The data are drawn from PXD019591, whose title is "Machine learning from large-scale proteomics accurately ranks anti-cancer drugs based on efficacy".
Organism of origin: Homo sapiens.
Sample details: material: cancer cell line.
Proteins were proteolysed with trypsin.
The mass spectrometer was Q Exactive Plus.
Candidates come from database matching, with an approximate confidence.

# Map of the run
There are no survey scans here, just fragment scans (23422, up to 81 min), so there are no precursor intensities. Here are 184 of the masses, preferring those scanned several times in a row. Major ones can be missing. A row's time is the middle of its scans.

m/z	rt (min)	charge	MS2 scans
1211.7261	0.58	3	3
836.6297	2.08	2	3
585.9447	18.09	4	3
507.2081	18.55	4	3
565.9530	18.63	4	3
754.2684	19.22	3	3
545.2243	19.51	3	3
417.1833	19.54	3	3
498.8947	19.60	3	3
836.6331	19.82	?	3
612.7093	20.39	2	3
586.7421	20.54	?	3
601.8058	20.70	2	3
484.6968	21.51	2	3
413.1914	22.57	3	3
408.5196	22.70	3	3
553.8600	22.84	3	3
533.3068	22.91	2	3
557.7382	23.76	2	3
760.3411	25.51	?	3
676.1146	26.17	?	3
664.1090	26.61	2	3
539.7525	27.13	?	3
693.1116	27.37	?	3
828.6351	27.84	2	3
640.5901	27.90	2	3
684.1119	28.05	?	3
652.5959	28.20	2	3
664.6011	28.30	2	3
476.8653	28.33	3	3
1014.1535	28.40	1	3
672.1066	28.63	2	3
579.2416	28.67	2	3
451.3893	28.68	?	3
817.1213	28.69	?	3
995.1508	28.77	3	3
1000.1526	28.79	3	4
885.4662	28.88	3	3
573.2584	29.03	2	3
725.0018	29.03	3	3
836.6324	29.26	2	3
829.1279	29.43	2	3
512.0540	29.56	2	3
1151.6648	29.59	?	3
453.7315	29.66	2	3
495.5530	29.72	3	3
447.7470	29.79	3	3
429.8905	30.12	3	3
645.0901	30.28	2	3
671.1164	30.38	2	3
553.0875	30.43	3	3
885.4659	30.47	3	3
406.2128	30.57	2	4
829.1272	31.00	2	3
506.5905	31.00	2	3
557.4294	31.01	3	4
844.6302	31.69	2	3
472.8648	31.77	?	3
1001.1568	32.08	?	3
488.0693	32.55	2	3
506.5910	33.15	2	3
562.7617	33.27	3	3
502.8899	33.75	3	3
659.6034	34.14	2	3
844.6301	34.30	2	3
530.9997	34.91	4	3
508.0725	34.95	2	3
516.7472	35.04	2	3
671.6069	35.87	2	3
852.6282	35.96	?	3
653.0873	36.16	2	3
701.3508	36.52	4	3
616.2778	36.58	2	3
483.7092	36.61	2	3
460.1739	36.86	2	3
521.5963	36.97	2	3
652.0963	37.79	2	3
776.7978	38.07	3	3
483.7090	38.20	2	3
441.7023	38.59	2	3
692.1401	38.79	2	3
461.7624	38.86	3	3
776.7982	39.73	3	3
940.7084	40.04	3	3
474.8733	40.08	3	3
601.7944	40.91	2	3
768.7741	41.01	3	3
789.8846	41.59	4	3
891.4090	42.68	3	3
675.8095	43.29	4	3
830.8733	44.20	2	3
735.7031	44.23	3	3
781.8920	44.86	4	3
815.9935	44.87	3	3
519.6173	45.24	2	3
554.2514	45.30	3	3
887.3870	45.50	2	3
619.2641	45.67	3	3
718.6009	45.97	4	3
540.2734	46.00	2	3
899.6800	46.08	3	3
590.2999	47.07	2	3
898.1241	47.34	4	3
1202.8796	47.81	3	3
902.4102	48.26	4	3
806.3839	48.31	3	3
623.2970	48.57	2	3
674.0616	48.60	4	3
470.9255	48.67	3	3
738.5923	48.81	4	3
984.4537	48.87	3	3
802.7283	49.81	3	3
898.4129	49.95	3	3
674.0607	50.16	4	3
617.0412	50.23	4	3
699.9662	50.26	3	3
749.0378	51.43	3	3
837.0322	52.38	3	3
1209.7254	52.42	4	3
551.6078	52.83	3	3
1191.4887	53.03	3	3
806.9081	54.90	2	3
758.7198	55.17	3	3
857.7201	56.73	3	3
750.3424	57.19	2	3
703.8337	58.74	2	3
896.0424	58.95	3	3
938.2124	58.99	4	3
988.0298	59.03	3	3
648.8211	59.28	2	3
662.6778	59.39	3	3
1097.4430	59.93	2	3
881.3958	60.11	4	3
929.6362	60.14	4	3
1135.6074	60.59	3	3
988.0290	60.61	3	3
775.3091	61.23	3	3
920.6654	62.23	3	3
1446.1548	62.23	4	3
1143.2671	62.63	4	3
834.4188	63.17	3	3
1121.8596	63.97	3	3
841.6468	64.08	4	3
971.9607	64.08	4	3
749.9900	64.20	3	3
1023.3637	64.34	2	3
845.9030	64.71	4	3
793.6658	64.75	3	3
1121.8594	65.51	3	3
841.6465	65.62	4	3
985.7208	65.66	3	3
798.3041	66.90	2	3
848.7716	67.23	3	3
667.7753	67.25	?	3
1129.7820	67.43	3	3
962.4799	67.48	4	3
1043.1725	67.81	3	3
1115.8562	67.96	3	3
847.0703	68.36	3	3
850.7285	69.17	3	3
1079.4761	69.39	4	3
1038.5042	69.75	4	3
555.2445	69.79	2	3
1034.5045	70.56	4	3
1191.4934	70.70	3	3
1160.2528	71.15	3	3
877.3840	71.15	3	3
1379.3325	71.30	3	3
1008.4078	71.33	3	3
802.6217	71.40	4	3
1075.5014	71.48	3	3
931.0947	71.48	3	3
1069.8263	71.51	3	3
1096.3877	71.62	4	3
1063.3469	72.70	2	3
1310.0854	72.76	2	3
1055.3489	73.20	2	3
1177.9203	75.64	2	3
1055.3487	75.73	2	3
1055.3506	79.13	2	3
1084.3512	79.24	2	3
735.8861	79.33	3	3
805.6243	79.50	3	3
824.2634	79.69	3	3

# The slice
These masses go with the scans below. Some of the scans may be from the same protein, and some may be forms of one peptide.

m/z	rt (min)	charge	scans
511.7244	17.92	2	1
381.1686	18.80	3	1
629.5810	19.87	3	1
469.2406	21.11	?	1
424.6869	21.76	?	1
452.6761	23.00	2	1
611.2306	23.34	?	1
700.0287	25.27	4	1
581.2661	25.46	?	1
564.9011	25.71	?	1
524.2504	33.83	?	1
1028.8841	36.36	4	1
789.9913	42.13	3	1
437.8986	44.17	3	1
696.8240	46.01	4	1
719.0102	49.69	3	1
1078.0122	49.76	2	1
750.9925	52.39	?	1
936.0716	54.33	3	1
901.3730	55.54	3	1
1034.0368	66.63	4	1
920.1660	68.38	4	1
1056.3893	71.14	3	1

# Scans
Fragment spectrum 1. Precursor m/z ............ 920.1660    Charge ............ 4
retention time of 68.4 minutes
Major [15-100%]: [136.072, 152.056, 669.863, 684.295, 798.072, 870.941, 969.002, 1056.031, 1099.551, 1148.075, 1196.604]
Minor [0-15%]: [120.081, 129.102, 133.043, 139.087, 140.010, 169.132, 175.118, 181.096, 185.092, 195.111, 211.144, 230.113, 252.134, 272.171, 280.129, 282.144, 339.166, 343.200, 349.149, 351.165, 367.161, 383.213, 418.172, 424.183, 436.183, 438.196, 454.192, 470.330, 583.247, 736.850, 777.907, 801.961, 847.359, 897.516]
Candidates, best first: {"[Acetyl]-AS[Phospho]PSSFTYYC[Carbamidomethyl]PPSSSPVWSEPLYSLRPEHAR": "60%", "[Acetyl]-ASPSSFTY[Phospho]YC[Carbamidomethyl]PPSSSPVWSEPLYSLRPEHAR": "10%", "[Acetyl]-ASPS[Phospho]SFTYYC[Carbamidomethyl]PPSSSPVWSEPLYSLRPEHAR": "10%"}
Protein: Protein farnesyltransferase subunit beta (FNTB, P49356), if the peptide is right
Fragment assignments for the first candidate:
immonium F: 120.081
immonium C(cam): 133.043
y_1: 175.118
internal PS: 185.092
internal PP: 195.111
internal PL: 211.144
b_3-98: 280.129
internal PPS: 282.144
b_4-98: 367.161
y_3: 383.213
b_5-98: 454.192
y_11^2: 669.863
y_13^2: 777.907
y_21^3: 798.072
y_14^2: 870.941
y_16^2: 969.002
y_18^2: 1056.031
y_19^2: 1099.551
y_20^2: 1148.075
y_21^2: 1196.604

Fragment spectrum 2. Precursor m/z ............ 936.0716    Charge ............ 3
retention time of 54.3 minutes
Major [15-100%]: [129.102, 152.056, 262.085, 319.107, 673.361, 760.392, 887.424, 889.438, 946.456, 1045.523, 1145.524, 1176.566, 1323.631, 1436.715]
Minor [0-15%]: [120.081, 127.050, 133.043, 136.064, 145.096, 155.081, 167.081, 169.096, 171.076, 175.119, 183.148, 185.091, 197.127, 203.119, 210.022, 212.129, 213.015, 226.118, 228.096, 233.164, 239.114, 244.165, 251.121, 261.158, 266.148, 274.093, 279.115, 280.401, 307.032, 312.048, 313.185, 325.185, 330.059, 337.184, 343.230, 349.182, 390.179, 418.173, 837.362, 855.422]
Candidates, best first: {"TC[Carbamidomethyl]GVNDDES[Phospho]PSKIFMVGESPQVSSR": "85%", "TC[Carbamidomethyl]GVNDDESPS[Phospho]KIFMVGESPQVSSR": "15%"}
Protein: DNA helicase B (HELB, Q8NG08)
Fragment assignments for the first candidate:
immonium F: 120.081
immonium C(cam): 133.043
internal PS-18: 167.081
y_1: 175.119
internal PS: 185.091
internal PQ: 226.118
internal IF-28: 233.164
internal FM-28: 251.121
internal IF: 261.158
b_2: 262.085
internal FM: 279.115
internal PSK: 313.185
b_3: 319.107
internal PQV: 325.185
y_6^2: 337.184
y_3: 349.182
a_4: 390.179
b_4: 418.173
y_6: 673.361
y_7: 760.392
y_8: 889.438
y_9: 946.456
y_10: 1045.523
y_11: 1176.566
y_12: 1323.631
y_13: 1436.715

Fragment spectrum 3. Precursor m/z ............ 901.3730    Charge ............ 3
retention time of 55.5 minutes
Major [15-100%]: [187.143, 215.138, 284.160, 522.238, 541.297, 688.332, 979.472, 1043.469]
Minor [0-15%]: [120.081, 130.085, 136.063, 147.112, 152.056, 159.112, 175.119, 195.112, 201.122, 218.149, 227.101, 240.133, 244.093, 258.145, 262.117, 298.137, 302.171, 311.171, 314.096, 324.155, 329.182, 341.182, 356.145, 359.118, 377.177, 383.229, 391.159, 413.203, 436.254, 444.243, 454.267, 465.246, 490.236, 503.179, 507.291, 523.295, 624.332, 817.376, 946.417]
Candidates, best first: {"TLSVAAAFNEDEDS[Phospho]EPEEM[Oxidation]PPEAK": "75%", "TLS[Phospho]VAAAFNEDEDSEPEEM[Oxidation]PPEAK": "10%"}
Protein: PEST proteolytic signal-containing nuclear protein (PCNP, Q8WW12)
Fragment assignments for the first candidate:
immonium F: 120.081
y_1-17: 130.085
y_1: 147.112
a_2: 187.143
internal PP: 195.112
y_2-17: 201.122
b_2: 215.138
y_2: 218.149
internal EP: 227.101
internal SVA-18: 240.133
internal NE: 244.093
internal SVA: 258.145
internal FN: 262.117
b_3-18: 284.160
internal PEA: 298.137
b_3: 302.171
internal PPE: 324.155
y_3-18: 329.182
internal EPE: 356.145
internal NED: 359.118
b_4-18: 383.229
internal FNE: 391.159
y_4: 444.243
b_5-18: 454.267
y_9-64^2: 490.236
internal PEEM[Oxidation]: 503.179
y_9^2: 522.238
y_5: 541.297
y_6-64: 624.332
y_6: 688.332
y_7: 817.376
y_8: 946.417
y_9-64: 979.472
y_9: 1043.469

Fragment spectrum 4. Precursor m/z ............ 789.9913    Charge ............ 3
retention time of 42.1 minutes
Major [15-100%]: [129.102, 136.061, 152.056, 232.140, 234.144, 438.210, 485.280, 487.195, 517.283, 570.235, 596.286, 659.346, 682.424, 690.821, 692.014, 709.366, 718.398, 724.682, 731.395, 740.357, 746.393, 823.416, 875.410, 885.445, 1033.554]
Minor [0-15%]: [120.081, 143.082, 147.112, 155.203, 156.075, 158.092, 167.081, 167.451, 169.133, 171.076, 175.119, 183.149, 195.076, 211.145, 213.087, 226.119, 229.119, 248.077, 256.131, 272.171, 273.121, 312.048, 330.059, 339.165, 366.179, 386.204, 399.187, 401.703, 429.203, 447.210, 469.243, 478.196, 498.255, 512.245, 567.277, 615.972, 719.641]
Candidates, best first: {"LDHS[Phospho]RSNT[Phospho]PS[Phospho]PLNLSSTSSK": "55%", "LDHSRS[Phospho]NT[Phospho]PS[Phospho]PLNLSSTSSK": "35%"}
Protein: Zinc finger E-box-binding homeobox 2 (ZEB2, O60315)
Fragment assignments for the first candidate:
y_1-18: 129.102
y_1: 147.112
b_2: 229.119
y_2: 234.144
b_3: 366.179
b_8-98^2: 487.195
y_10^2: 517.283
y_6: 596.286
y_13-98^2: 690.821
y_7: 709.366
y_8: 823.416
y_10: 1033.554

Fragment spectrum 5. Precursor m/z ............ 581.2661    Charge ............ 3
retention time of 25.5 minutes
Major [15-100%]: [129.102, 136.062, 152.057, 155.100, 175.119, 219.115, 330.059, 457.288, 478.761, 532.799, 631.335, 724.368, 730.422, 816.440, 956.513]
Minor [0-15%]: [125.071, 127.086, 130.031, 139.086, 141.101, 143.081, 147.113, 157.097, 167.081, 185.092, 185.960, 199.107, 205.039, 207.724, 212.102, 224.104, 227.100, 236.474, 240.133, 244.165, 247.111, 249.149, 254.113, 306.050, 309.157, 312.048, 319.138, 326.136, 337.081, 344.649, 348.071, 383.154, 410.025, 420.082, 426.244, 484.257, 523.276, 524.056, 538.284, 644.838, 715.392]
Candidates, best first: {"S[Phospho]PSEPAHPEATTPGKR": "65%", "SPS[Phospho]EPAHPEATTPGKR": "25%"}
Protein: MPN domain-containing protein (MPND, Q8N594)
Fragment assignments for the first candidate:
b_2-98: 167.081
y_1: 175.119
b_3-98: 254.113
b_4-98: 383.154
y_4: 457.288
y_9^2: 478.761
y_10-18^2: 538.284
y_12^2: 631.335
y_7: 730.422
y_9: 956.513

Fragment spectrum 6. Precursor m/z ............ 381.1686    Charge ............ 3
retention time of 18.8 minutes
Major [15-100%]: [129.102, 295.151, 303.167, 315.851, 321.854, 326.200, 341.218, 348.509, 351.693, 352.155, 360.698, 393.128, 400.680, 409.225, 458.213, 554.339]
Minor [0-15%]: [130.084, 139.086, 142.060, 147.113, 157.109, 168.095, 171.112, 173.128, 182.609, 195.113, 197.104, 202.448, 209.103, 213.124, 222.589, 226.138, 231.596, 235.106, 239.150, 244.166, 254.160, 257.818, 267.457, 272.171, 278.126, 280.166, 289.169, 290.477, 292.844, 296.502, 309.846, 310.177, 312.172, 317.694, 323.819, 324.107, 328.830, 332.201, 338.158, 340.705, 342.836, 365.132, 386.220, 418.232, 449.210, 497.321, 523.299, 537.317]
Candidates, best first: {"S[Phospho]RS[Phospho]PGRPPK": "99%"}
Protein: Delta(14)-sterol reductase LBR (LBR, Q14739)
Fragment assignments:
y_1-18: 129.102
y_1-17: 130.084
y_1: 147.113
y_3^2: 171.112
internal PP: 195.113
y_2: 244.166
internal RP: 254.160
b_2: 324.107
y_6^2: 326.200
y_3: 341.218
prec-98^3: 348.509
b_6-98^2: 352.155
b_3-98: 393.128
b_7-98^2: 400.680
b_8-98^2: 449.210
y_4: 497.321
y_5-17: 537.317
y_5: 554.339

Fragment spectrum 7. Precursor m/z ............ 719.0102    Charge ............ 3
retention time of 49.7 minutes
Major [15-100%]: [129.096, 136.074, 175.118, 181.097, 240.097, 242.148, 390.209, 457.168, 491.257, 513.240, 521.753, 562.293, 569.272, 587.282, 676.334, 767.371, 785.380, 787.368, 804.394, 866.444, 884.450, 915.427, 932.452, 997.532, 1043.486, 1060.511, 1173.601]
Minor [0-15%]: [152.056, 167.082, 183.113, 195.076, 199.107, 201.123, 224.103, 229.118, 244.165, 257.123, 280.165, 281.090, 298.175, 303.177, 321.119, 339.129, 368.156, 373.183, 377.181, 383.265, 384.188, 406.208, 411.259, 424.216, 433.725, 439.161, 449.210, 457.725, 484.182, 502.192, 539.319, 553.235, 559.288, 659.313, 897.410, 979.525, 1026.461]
Candidates, best first: {"LSPGS[Phospho]YPTVIQQQNATSQR": "65%", "LS[Phospho]PGSYPTVIQQQNATSQR": "20%", "LSPGSYPT[Phospho]VIQQQNATSQR": "15%"}
Protein: Nuclear factor of activated T-cells, cytoplasmic 2 (NFATC2, Q13469)
Fragment assignments for the first candidate:
immonium Y: 136.074
y_1: 175.118
internal PT-18: 181.097
b_2-18: 183.113
internal PT: 199.107
b_2: 201.123
internal IQ: 242.148
internal QQ: 257.123
b_3-18: 280.165
b_3: 298.175
y_2: 303.177
y_3-17: 373.183
y_3: 390.209
internal PTVI: 411.259
b_5-98: 424.216
y_8-18^2: 457.725
y_4: 491.257
y_9-18^2: 521.753
internal PTVIQ: 539.319
y_5: 562.293
b_6-98: 587.282
y_6-17: 659.313
y_6: 676.334
b_8-98: 785.380
y_7-17: 787.368
y_7: 804.394
b_9-98: 884.450
y_8-17: 915.427
y_8: 932.452
b_10-98: 997.532
y_9-17: 1043.486
y_9: 1060.511
y_10: 1173.601

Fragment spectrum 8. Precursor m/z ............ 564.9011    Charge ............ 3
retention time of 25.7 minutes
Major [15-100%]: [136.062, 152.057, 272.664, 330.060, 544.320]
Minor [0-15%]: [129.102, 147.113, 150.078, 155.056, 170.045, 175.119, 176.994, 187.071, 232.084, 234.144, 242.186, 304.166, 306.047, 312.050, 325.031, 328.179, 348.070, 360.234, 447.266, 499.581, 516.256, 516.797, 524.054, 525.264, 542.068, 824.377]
Candidates, best first: {"KLT[Phospho]S[Phospho]DEEGEPSGKR": "90%"}
Protein: RNA polymerase-associated protein LEO1 (LEO1, Q8WVC0)
Fragment assignments:
y_1: 175.119
b_2: 242.186
y_5^2: 272.664
y_6-18^2: 328.179
y_3: 360.234
y_4: 447.266
y_5: 544.320

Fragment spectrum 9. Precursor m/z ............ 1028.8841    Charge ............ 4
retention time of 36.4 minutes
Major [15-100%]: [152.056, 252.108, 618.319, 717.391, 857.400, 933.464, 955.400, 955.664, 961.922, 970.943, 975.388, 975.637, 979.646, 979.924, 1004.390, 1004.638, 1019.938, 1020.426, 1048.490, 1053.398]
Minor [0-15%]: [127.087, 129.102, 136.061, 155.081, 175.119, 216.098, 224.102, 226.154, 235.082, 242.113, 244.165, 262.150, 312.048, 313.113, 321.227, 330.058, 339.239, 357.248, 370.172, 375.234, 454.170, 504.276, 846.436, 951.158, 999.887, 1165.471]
Candidates, best first: {"GPSQEEEDNHS[Phospho]DEEDRAS[Phospho]EPKS[Phospho]QDQDSEVNELSR": "65%"}
Protein: Zinc finger CCCH domain-containing protein 18 (ZC3H18, Q86VM9), if the peptide is right
Fragment assignments:
a_2: 127.087
b_2: 155.081
y_1: 175.119
b_3-18: 224.102
b_3: 242.113
y_2: 262.150
b_4: 370.172
y_3: 375.234
y_4: 504.276
y_5: 618.319
y_6: 717.391
y_7: 846.436
y_15-98^2: 857.400
y_8: 933.464
prec-98^4: 1004.390
prec-98^4 M+1: 1004.638
y_9: 1048.490

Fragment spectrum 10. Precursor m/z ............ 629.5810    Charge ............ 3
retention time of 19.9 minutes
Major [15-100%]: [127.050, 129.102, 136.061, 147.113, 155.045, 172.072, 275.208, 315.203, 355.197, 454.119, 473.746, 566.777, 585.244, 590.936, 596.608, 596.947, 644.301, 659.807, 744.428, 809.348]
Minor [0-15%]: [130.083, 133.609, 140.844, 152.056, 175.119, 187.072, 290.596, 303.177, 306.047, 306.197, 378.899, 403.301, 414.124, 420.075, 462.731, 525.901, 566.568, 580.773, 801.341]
Candidates, best first: {"GNDS[Phospho]DGEGESDDPEKKK": "99%"}
Protein: Vacuolar protein sorting-associated protein 4B (VPS4B, O75351)
Fragment assignments:
y_1-18: 129.102
y_1: 147.113
b_2-17: 155.045
b_2: 172.072
internal GE: 187.072
y_2: 275.208
y_5-18^2: 306.197
y_5^2: 315.203
internal PEK: 355.197
y_3: 403.301
y_8^2: 473.746
y_10^2: 566.777
y_12^2: 659.807
y_6: 744.428
y_15-98^2: 809.348

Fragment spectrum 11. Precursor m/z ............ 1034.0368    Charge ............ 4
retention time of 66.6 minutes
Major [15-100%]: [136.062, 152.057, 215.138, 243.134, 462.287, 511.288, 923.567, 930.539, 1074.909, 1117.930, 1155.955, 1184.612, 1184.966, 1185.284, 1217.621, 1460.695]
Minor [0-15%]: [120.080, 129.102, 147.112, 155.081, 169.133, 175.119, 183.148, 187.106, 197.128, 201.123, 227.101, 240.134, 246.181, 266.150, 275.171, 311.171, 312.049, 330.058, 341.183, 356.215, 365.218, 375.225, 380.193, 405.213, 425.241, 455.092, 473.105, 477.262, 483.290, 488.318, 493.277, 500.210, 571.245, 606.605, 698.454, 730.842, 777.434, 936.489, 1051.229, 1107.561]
Candidates, best first: {"LELQSLEAAEIEPEAQAQRS[Phospho]PRPTGSDLLPGAPILSLR": "40%", "LELQS[Phospho]LEAAEIEPEAQAQRSPRPTGSDLLPGAPILSLR": "15%"}
Protein: Serine/threonine-protein kinase 11-interacting protein (STK11IP, Q8N1F8), if the peptide is right
Fragment assignments for the first candidate:
y_1: 175.119
a_2: 215.138
b_2: 243.134
b_3: 356.215
y_9^2: 462.287
y_4: 488.318
y_6: 698.454
y_9: 923.567
y_18^2: 930.539
y_26^3: 936.489
y_31^3: 1107.561

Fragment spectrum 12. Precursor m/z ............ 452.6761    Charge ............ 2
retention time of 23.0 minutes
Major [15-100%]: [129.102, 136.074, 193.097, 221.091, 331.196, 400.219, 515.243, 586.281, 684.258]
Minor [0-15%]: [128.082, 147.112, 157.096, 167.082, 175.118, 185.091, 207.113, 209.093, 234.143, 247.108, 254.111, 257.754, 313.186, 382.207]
Candidates, best first: {"GYADS[Phospho]PSK": "99%"}
Protein: Adenylyl cyclase-associated protein 1 (CAP1, Q01518)
Fragment assignments:
y_1-18: 129.102
immonium Y: 136.074
y_1: 147.112
internal PS-28: 157.096
internal PS-18: 167.082
internal PS: 185.091
a_2: 193.097
b_2: 221.091
y_2: 234.143
y_3-18: 313.186
y_3: 331.196
y_4-98: 400.219
y_5-98: 515.243
y_6-98: 586.281
y_6: 684.258

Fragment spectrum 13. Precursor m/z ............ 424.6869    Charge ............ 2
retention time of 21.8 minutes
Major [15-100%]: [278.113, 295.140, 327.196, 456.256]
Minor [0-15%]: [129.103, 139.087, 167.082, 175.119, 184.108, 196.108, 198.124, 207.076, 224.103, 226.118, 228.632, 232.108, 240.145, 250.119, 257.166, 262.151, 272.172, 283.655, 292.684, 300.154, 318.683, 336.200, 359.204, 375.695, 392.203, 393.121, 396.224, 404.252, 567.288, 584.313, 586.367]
Candidates, best first: {"S[Phospho]PQPPSR": "99%"}
Protein: Zinc finger CCCH domain-containing protein 18 (ZC3H18, Q86VM9)
Fragment assignments:
b_2-98: 167.082
y_1: 175.119
internal PQ-28: 198.124
internal PQ: 226.118
y_4^2: 228.632
y_2: 262.151
y_5-18^2: 283.655
b_3-98: 295.140
y_3: 359.204
prec-98^2: 375.695
b_3: 393.121
y_4: 456.256
y_5-17: 567.288
y_5: 584.313

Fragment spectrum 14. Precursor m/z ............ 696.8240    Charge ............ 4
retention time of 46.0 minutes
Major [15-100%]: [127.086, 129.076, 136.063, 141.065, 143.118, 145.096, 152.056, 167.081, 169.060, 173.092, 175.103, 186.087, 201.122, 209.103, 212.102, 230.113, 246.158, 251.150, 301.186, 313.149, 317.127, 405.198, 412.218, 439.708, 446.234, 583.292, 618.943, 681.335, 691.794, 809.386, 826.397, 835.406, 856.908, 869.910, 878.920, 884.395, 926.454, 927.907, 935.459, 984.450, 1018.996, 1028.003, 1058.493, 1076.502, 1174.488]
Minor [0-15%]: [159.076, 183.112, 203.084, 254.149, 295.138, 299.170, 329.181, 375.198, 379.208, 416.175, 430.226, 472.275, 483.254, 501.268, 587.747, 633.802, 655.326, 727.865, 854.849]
Candidates, best first: {"ASAVTAMGQLSSQGLHAPTS[Phospho]PEHAEAR": "98%"}
Protein: Integrator complex assembly factor BRAT1 (BRAT1, Q6PJG6)
Fragment assignments:
b_2-18: 141.065
internal TA-28: 145.096
b_2: 159.076
internal TA: 173.092
internal VT-18: 183.112
internal GQ: 186.087
internal VT: 201.122
internal AM: 203.084
internal HA: 209.103
b_3-18: 212.102
b_3: 230.113
y_2: 246.158
internal LH: 251.150
internal GQL: 299.170
a_4: 301.186
internal MGQ: 317.127
b_4: 329.181
y_3: 375.198
internal GLHA: 379.208
y_7^2: 405.198
b_5-18: 412.218
b_5: 430.226
y_8-98^2: 439.708
y_4: 446.234
b_6-18: 483.254
b_6: 501.268
y_5: 583.292
y_10^2: 587.747
y_17^3: 618.943
y_12^2: 691.794
y_14-98^2: 727.865
y_7: 809.386
y_16-98^2: 835.406
y_17-98^2: 878.920
y_16^2: 884.395
y_17^2: 927.907
y_18-98^2: 935.459
y_18^2: 984.450
y_20-98^2: 1028.003
y_10-98: 1076.502
y_10: 1174.488

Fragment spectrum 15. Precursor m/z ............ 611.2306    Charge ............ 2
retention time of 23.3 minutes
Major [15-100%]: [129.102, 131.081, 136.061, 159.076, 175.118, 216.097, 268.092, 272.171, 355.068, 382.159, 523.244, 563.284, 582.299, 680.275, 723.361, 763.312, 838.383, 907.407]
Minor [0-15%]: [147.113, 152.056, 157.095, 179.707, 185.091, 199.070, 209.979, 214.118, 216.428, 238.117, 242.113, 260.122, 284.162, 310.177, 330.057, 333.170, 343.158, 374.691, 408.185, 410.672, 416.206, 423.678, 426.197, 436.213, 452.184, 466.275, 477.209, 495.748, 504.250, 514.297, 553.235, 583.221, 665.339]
Candidates, best first: {"SATTT[Phospho]PSGS[Phospho]PR": "85%", "SATTT[Phospho]PS[Phospho]GSPR": "10%"}
Protein: AP2-associated protein kinase 1 (AAK1, Q2M2I8)
Fragment assignments for the first candidate:
a_2: 131.081
internal PS-28: 157.095
b_2: 159.076
y_1: 175.118
internal PS: 185.091
b_3-18: 242.113
b_3: 260.122
y_2: 272.171
b_4-18: 343.158
y_7-98^2: 382.159
y_6-98: 582.299
y_5: 583.221
y_6: 680.275
y_7-98: 763.312

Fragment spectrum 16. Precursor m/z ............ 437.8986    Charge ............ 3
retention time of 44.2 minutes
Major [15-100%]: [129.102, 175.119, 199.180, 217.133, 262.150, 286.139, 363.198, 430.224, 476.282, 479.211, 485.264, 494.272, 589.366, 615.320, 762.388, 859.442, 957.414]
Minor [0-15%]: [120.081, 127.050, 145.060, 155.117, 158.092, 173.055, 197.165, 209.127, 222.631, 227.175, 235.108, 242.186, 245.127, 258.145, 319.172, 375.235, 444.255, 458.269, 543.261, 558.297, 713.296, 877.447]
Candidates, best first: {"ILKPFGNS[Phospho]ISR": "99%"}
Protein: Delta(14)-sterol reductase LBR (LBR, Q14739)
Fragment assignments:
immonium F: 120.081
y_1-17: 158.092
y_1: 175.119
a_2: 199.180
y_4-98^2: 222.631
b_2: 227.175
internal LK: 242.186
y_2-17: 245.127
y_2: 262.150
y_3: 375.235
y_8-98^2: 430.224
y_4-98: 444.255
y_8^2: 479.211
y_9-98^2: 494.272
y_9^2: 543.261
y_5-98: 558.297
y_6-98: 615.320
y_6: 713.296
y_7-98: 762.388
y_8-98: 859.442
y_8: 957.414

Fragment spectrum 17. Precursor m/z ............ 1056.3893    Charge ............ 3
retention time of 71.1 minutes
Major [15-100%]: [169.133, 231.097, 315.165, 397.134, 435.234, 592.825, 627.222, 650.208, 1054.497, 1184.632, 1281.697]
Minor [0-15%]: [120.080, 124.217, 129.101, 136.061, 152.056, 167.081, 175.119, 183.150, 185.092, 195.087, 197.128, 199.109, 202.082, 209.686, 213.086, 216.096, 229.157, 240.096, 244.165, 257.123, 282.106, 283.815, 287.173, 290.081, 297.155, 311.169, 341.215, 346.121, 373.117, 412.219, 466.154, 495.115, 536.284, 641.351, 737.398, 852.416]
Candidates, best first: {"GHLTSLQDAMC[Carbamidomethyl]ETMEQQLS[Phospho]SDPDS[Phospho]DPD": "35%", "GHLTSLQDAMC[Carbamidomethyl]ETMEQQLSS[Phospho]DPDS[Phospho]DPD": "25%", "GHLTSLQDAMC[Carbamidomethyl]ET[Phospho]MEQQLSSDPDS[Phospho]DPD": "10%", "GHLTSLQDAMC[Carbamidomethyl]ETMEQQLS[Phospho]S[Phospho]DPDSDPD": "10%"}
Protein: Chaperone Ric-8A (RIC8A, Q9NPQ8), if the peptide is right
Fragment assignments for the first candidate:
b_2: 195.087
y_2-18: 213.086
y_2: 231.097
y_3: 346.121
y_4-18: 495.115
y_6-98: 627.222
b_7: 737.398
b_8: 852.416
b_10: 1054.497

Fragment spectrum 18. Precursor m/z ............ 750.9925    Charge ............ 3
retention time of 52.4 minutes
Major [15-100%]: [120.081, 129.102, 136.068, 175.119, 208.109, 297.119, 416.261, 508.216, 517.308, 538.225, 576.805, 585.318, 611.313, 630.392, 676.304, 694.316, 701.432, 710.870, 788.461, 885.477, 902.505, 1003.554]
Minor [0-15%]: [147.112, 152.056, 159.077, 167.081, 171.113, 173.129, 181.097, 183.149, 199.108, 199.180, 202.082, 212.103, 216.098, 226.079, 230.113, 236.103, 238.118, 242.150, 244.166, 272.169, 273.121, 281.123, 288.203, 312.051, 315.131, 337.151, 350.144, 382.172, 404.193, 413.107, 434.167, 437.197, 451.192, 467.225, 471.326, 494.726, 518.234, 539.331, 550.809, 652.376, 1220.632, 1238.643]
Candidates, best first: {"TGSS[Phospho]PNSVSSS[Phospho]PTNSAITQLR": "60%", "TGS[Phospho]SPNSVSSS[Phospho]PTNSAITQLR": "15%"}
Protein: Zinc finger E-box-binding homeobox 2 (ZEB2, O60315), if the peptide is right
Fragment assignments for the first candidate:
b_2: 159.077
internal PT-28: 171.113
y_1: 175.119
internal PT-18: 181.097
internal PT: 199.108
internal NS: 202.082
internal PN: 212.103
internal TN: 216.098
internal TQ: 230.113
internal QL: 242.150
internal NSA: 273.121
y_2: 288.203
b_4-98: 315.131
b_4: 413.107
y_3: 416.261
y_4: 517.308
y_10^2: 550.809
y_11-98^2: 585.318
y_5: 630.392
y_6: 701.432
y_7: 788.461
y_8-17: 885.477
y_8: 902.505
y_9: 1003.554

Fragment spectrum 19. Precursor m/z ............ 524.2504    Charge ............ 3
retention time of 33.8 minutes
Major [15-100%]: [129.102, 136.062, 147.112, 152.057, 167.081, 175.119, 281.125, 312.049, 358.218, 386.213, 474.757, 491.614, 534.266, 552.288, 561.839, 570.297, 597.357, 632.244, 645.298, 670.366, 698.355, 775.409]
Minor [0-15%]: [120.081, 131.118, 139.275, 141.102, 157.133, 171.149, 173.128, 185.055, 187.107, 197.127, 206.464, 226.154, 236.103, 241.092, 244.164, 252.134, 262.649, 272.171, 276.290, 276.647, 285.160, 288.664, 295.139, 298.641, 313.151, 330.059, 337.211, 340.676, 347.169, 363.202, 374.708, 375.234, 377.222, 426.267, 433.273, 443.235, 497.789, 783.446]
Candidates, best first: {"RSAAPSQLQGNS[Phospho]FK": "80%"}
Protein: DNA repair and recombination protein RAD54B (RAD54B, Q9Y620), if the peptide is right
Fragment assignments:
immonium F: 120.081
y_1-18: 129.102
y_1: 147.112
b_6-18^2: 276.647
internal PSQ-18: 295.139
internal PSQ: 313.151
b_7-18^2: 340.676
a_4: 358.218
y_3-98: 363.202
b_4: 386.213
y_5-98: 534.266
b_6-18: 552.288
b_6: 570.297
y_5: 632.244
b_7: 698.355
y_7-98: 775.409

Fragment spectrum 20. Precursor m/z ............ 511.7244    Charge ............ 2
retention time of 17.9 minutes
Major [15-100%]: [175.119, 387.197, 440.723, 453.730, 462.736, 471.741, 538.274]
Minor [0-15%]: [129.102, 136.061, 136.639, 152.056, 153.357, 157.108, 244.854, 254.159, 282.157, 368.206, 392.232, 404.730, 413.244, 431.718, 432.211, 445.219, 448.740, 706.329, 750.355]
Candidates, best first: {"RPNTS[Phospho]PDR": "90%", "RPNT[Phospho]SPDR": "5%"}
Protein: Zinc finger CCCH domain-containing protein 18 (ZC3H18, Q86VM9)
Fragment assignments for the first candidate:
y_1-18: 157.108
y_1: 175.119
b_2: 254.159
b_3: 368.206
y_3: 387.197
prec-98^2: 462.736
b_5-98: 538.274
b_7-98: 750.355

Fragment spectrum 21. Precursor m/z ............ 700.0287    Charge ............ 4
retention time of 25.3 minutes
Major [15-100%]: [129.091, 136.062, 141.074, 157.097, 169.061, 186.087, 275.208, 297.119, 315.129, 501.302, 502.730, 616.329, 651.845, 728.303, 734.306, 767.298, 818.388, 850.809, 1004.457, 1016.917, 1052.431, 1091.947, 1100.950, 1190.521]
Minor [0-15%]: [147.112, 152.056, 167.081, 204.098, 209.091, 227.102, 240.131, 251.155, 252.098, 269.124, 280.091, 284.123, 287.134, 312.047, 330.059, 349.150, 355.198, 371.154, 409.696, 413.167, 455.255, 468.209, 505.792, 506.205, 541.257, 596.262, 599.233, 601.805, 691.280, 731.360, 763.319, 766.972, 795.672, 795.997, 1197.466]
Candidates, best first: {"EGQPSPADEKGNDS[Phospho]DGEGESDDPEKK": "90%"}
Protein: Vacuolar protein sorting-associated protein 4B (VPS4B, O75351)
Fragment assignments:
y_1: 147.112
b_2-18: 169.061
internal GQ: 186.087
internal PE-18: 209.091
internal PE: 227.102
y_4^2: 251.155
y_2: 275.208
internal PAD: 284.123
a_3: 287.134
b_3-18: 297.119
b_3: 315.129
internal PEK: 355.198
internal SPAD: 371.154
y_7^2: 409.696
internal PADE: 413.167
internal PSPAD: 468.209
y_4: 501.302
y_9^2: 502.730
internal PADEK: 541.257
b_6: 596.262
y_5: 616.329
y_6: 731.360
y_21^3: 766.972
y_7: 818.388
y_9: 1004.457
y_19-98^2: 1016.917
y_20-98^2: 1052.431
y_21-98^2: 1100.950
y_11: 1190.521

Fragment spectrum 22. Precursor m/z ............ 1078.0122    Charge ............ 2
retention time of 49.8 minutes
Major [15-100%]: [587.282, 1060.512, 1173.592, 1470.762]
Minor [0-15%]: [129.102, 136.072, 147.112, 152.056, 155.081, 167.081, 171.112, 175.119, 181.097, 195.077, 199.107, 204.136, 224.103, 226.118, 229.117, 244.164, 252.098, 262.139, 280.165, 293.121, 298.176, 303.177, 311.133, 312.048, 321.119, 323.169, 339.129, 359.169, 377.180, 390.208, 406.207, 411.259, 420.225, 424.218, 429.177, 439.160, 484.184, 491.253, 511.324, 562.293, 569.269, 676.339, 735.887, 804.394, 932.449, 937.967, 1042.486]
Candidates, best first: {"LS[Phospho]PGSYPTVIQQQNATSQR": "80%", "LSPGS[Phospho]YPTVIQQQNATSQR": "15%"}
Protein: Nuclear factor of activated T-cells, cytoplasmic 2 (NFATC2, Q13469)
Fragment assignments for the first candidate:
internal PG: 155.081
internal PT-28: 171.112
y_1: 175.119
internal PT-18: 181.097
internal PT: 199.107
b_3-98: 280.165
internal PTV: 298.176
y_2: 303.177
y_3: 390.208
internal PTVI: 411.259
b_5-98: 424.218
y_4: 491.253
y_5: 562.293
b_6-98: 587.282
y_6: 676.339
y_13^2: 735.887
y_7: 804.394
y_8: 932.449
y_17^2: 937.967
y_9-18: 1042.486
y_9: 1060.512
y_10: 1173.592
y_13: 1470.762

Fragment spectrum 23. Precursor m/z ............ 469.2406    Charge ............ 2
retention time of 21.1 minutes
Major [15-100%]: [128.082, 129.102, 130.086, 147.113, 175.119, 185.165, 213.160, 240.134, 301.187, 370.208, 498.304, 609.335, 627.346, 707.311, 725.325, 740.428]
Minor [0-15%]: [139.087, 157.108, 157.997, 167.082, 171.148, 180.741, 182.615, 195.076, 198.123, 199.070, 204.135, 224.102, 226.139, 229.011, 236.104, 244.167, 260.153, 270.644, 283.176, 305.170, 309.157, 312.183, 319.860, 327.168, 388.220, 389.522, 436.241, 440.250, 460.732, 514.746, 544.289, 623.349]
Candidates, best first: {"VLEKS[Phospho]PGK": "99%"}
Protein: Methyl-CpG-binding protein 2 (MECP2, P51608)
Fragment assignments:
y_1-18: 129.102
y_1-17: 130.086
y_1: 147.113
a_2: 185.165
y_2: 204.135
b_2: 213.160
y_3-18: 283.176
y_3: 301.187
y_4-98: 370.208
prec-17^2: 460.732
y_5-98: 498.304
y_6-98: 627.346
y_6-18: 707.311
y_6: 725.325
y_7-98: 740.428

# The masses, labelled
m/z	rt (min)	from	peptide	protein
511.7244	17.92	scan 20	RPNTS[Phospho]PDR (site uncertain)	ZC3H18
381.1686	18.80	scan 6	S[Phospho]RS[Phospho]PGRPPK	LBR
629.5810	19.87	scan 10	GNDS[Phospho]DGEGESDDPEKKK	VPS4B
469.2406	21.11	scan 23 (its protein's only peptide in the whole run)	VLEKS[Phospho]PGK	MECP2 (rests on one peptide)
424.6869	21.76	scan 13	S[Phospho]PQPPSR	ZC3H18
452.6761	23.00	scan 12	GYADS[Phospho]PSK	CAP1
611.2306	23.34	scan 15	SATTT[Phospho]PSGS[Phospho]PR (site uncertain)	AAK1
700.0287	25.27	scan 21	EGQPSPADEKGNDS[Phospho]DGEGESDDPEKK	VPS4B
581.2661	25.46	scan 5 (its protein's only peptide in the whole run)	S[Phospho]PSEPAHPEATTPGKR (site uncertain)	MPND (rests on one peptide)
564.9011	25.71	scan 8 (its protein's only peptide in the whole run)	KLT[Phospho]S[Phospho]DEEGEPSGKR	LEO1 (rests on one peptide)
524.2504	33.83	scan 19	RSAAPSQLQGNS[Phospho]FK (uncertain)	RAD54B, if the peptide is right
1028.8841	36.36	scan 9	GPSQEEEDNHS[Phospho]DEEDRAS[Phospho]EPKS[Phospho]QDQDSEVNELSR (uncertain)	ZC3H18, if the peptide is right
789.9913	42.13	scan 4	LDHS[Phospho]RSNT[Phospho]PS[Phospho]PLNLSSTSSK (site uncertain)	ZEB2
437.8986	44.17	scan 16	ILKPFGNS[Phospho]ISR	LBR
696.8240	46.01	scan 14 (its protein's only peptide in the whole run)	ASAVTAMGQLSSQGLHAPTS[Phospho]PEHAEAR	BRAT1 (rests on one peptide)
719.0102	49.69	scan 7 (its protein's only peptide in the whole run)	LSPGS[Phospho]YPTVIQQQNATSQR (site uncertain)	NFATC2 (rests on one peptide)
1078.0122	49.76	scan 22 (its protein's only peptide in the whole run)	LS[Phospho]PGSYPTVIQQQNATSQR (site uncertain)	NFATC2 (rests on one peptide)
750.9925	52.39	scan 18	TGSS[Phospho]PNSVSSS[Phospho]PTNSAITQLR (uncertain)	ZEB2, if the peptide is right
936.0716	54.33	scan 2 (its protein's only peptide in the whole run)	TC[Carbamidomethyl]GVNDDES[Phospho]PSKIFMVGESPQVSSR (site uncertain)	HELB (rests on one peptide)
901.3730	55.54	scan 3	TLSVAAAFNEDEDS[Phospho]EPEEM[Oxidation]PPEAK (site uncertain)	PCNP
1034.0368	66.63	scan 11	LELQSLEAAEIEPEAQAQRS[Phospho]PRPTGSDLLPGAPILSLR (only a guess)	STK11IP, if the peptide is right
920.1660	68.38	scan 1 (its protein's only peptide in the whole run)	[Acetyl]-AS[Phospho]PSSFTYYC[Carbamidomethyl]PPSSSPVWSEPLYSLRPEHAR (uncertain)	FNTB, if the peptide is right (rests on one peptide)
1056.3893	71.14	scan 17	GHLTSLQDAMC[Carbamidomethyl]ETMEQQLS[Phospho]SDPDS[Phospho]DPD (only a guess)	RIC8A, if the peptide is right

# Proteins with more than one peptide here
- Scans 6 and 16: 2 peptides of Delta(14)-sterol reductase LBR (LBR, Q14739). These scans cover residues 84-92 and 121-131 of its 615 residues.
- Scans 10 and 21: 2 peptides of Vacuolar protein sorting-associated protein 4B (VPS4B, O75351). These scans cover residues 89-115 of its 444 residues.
- Scans 13 and 20: 2 peptides of Zinc finger CCCH domain-containing protein 18 (ZC3H18, Q86VM9). These scans cover residues 487-493 and 848-855 of its 953 residues. Scan 9 may belong here too.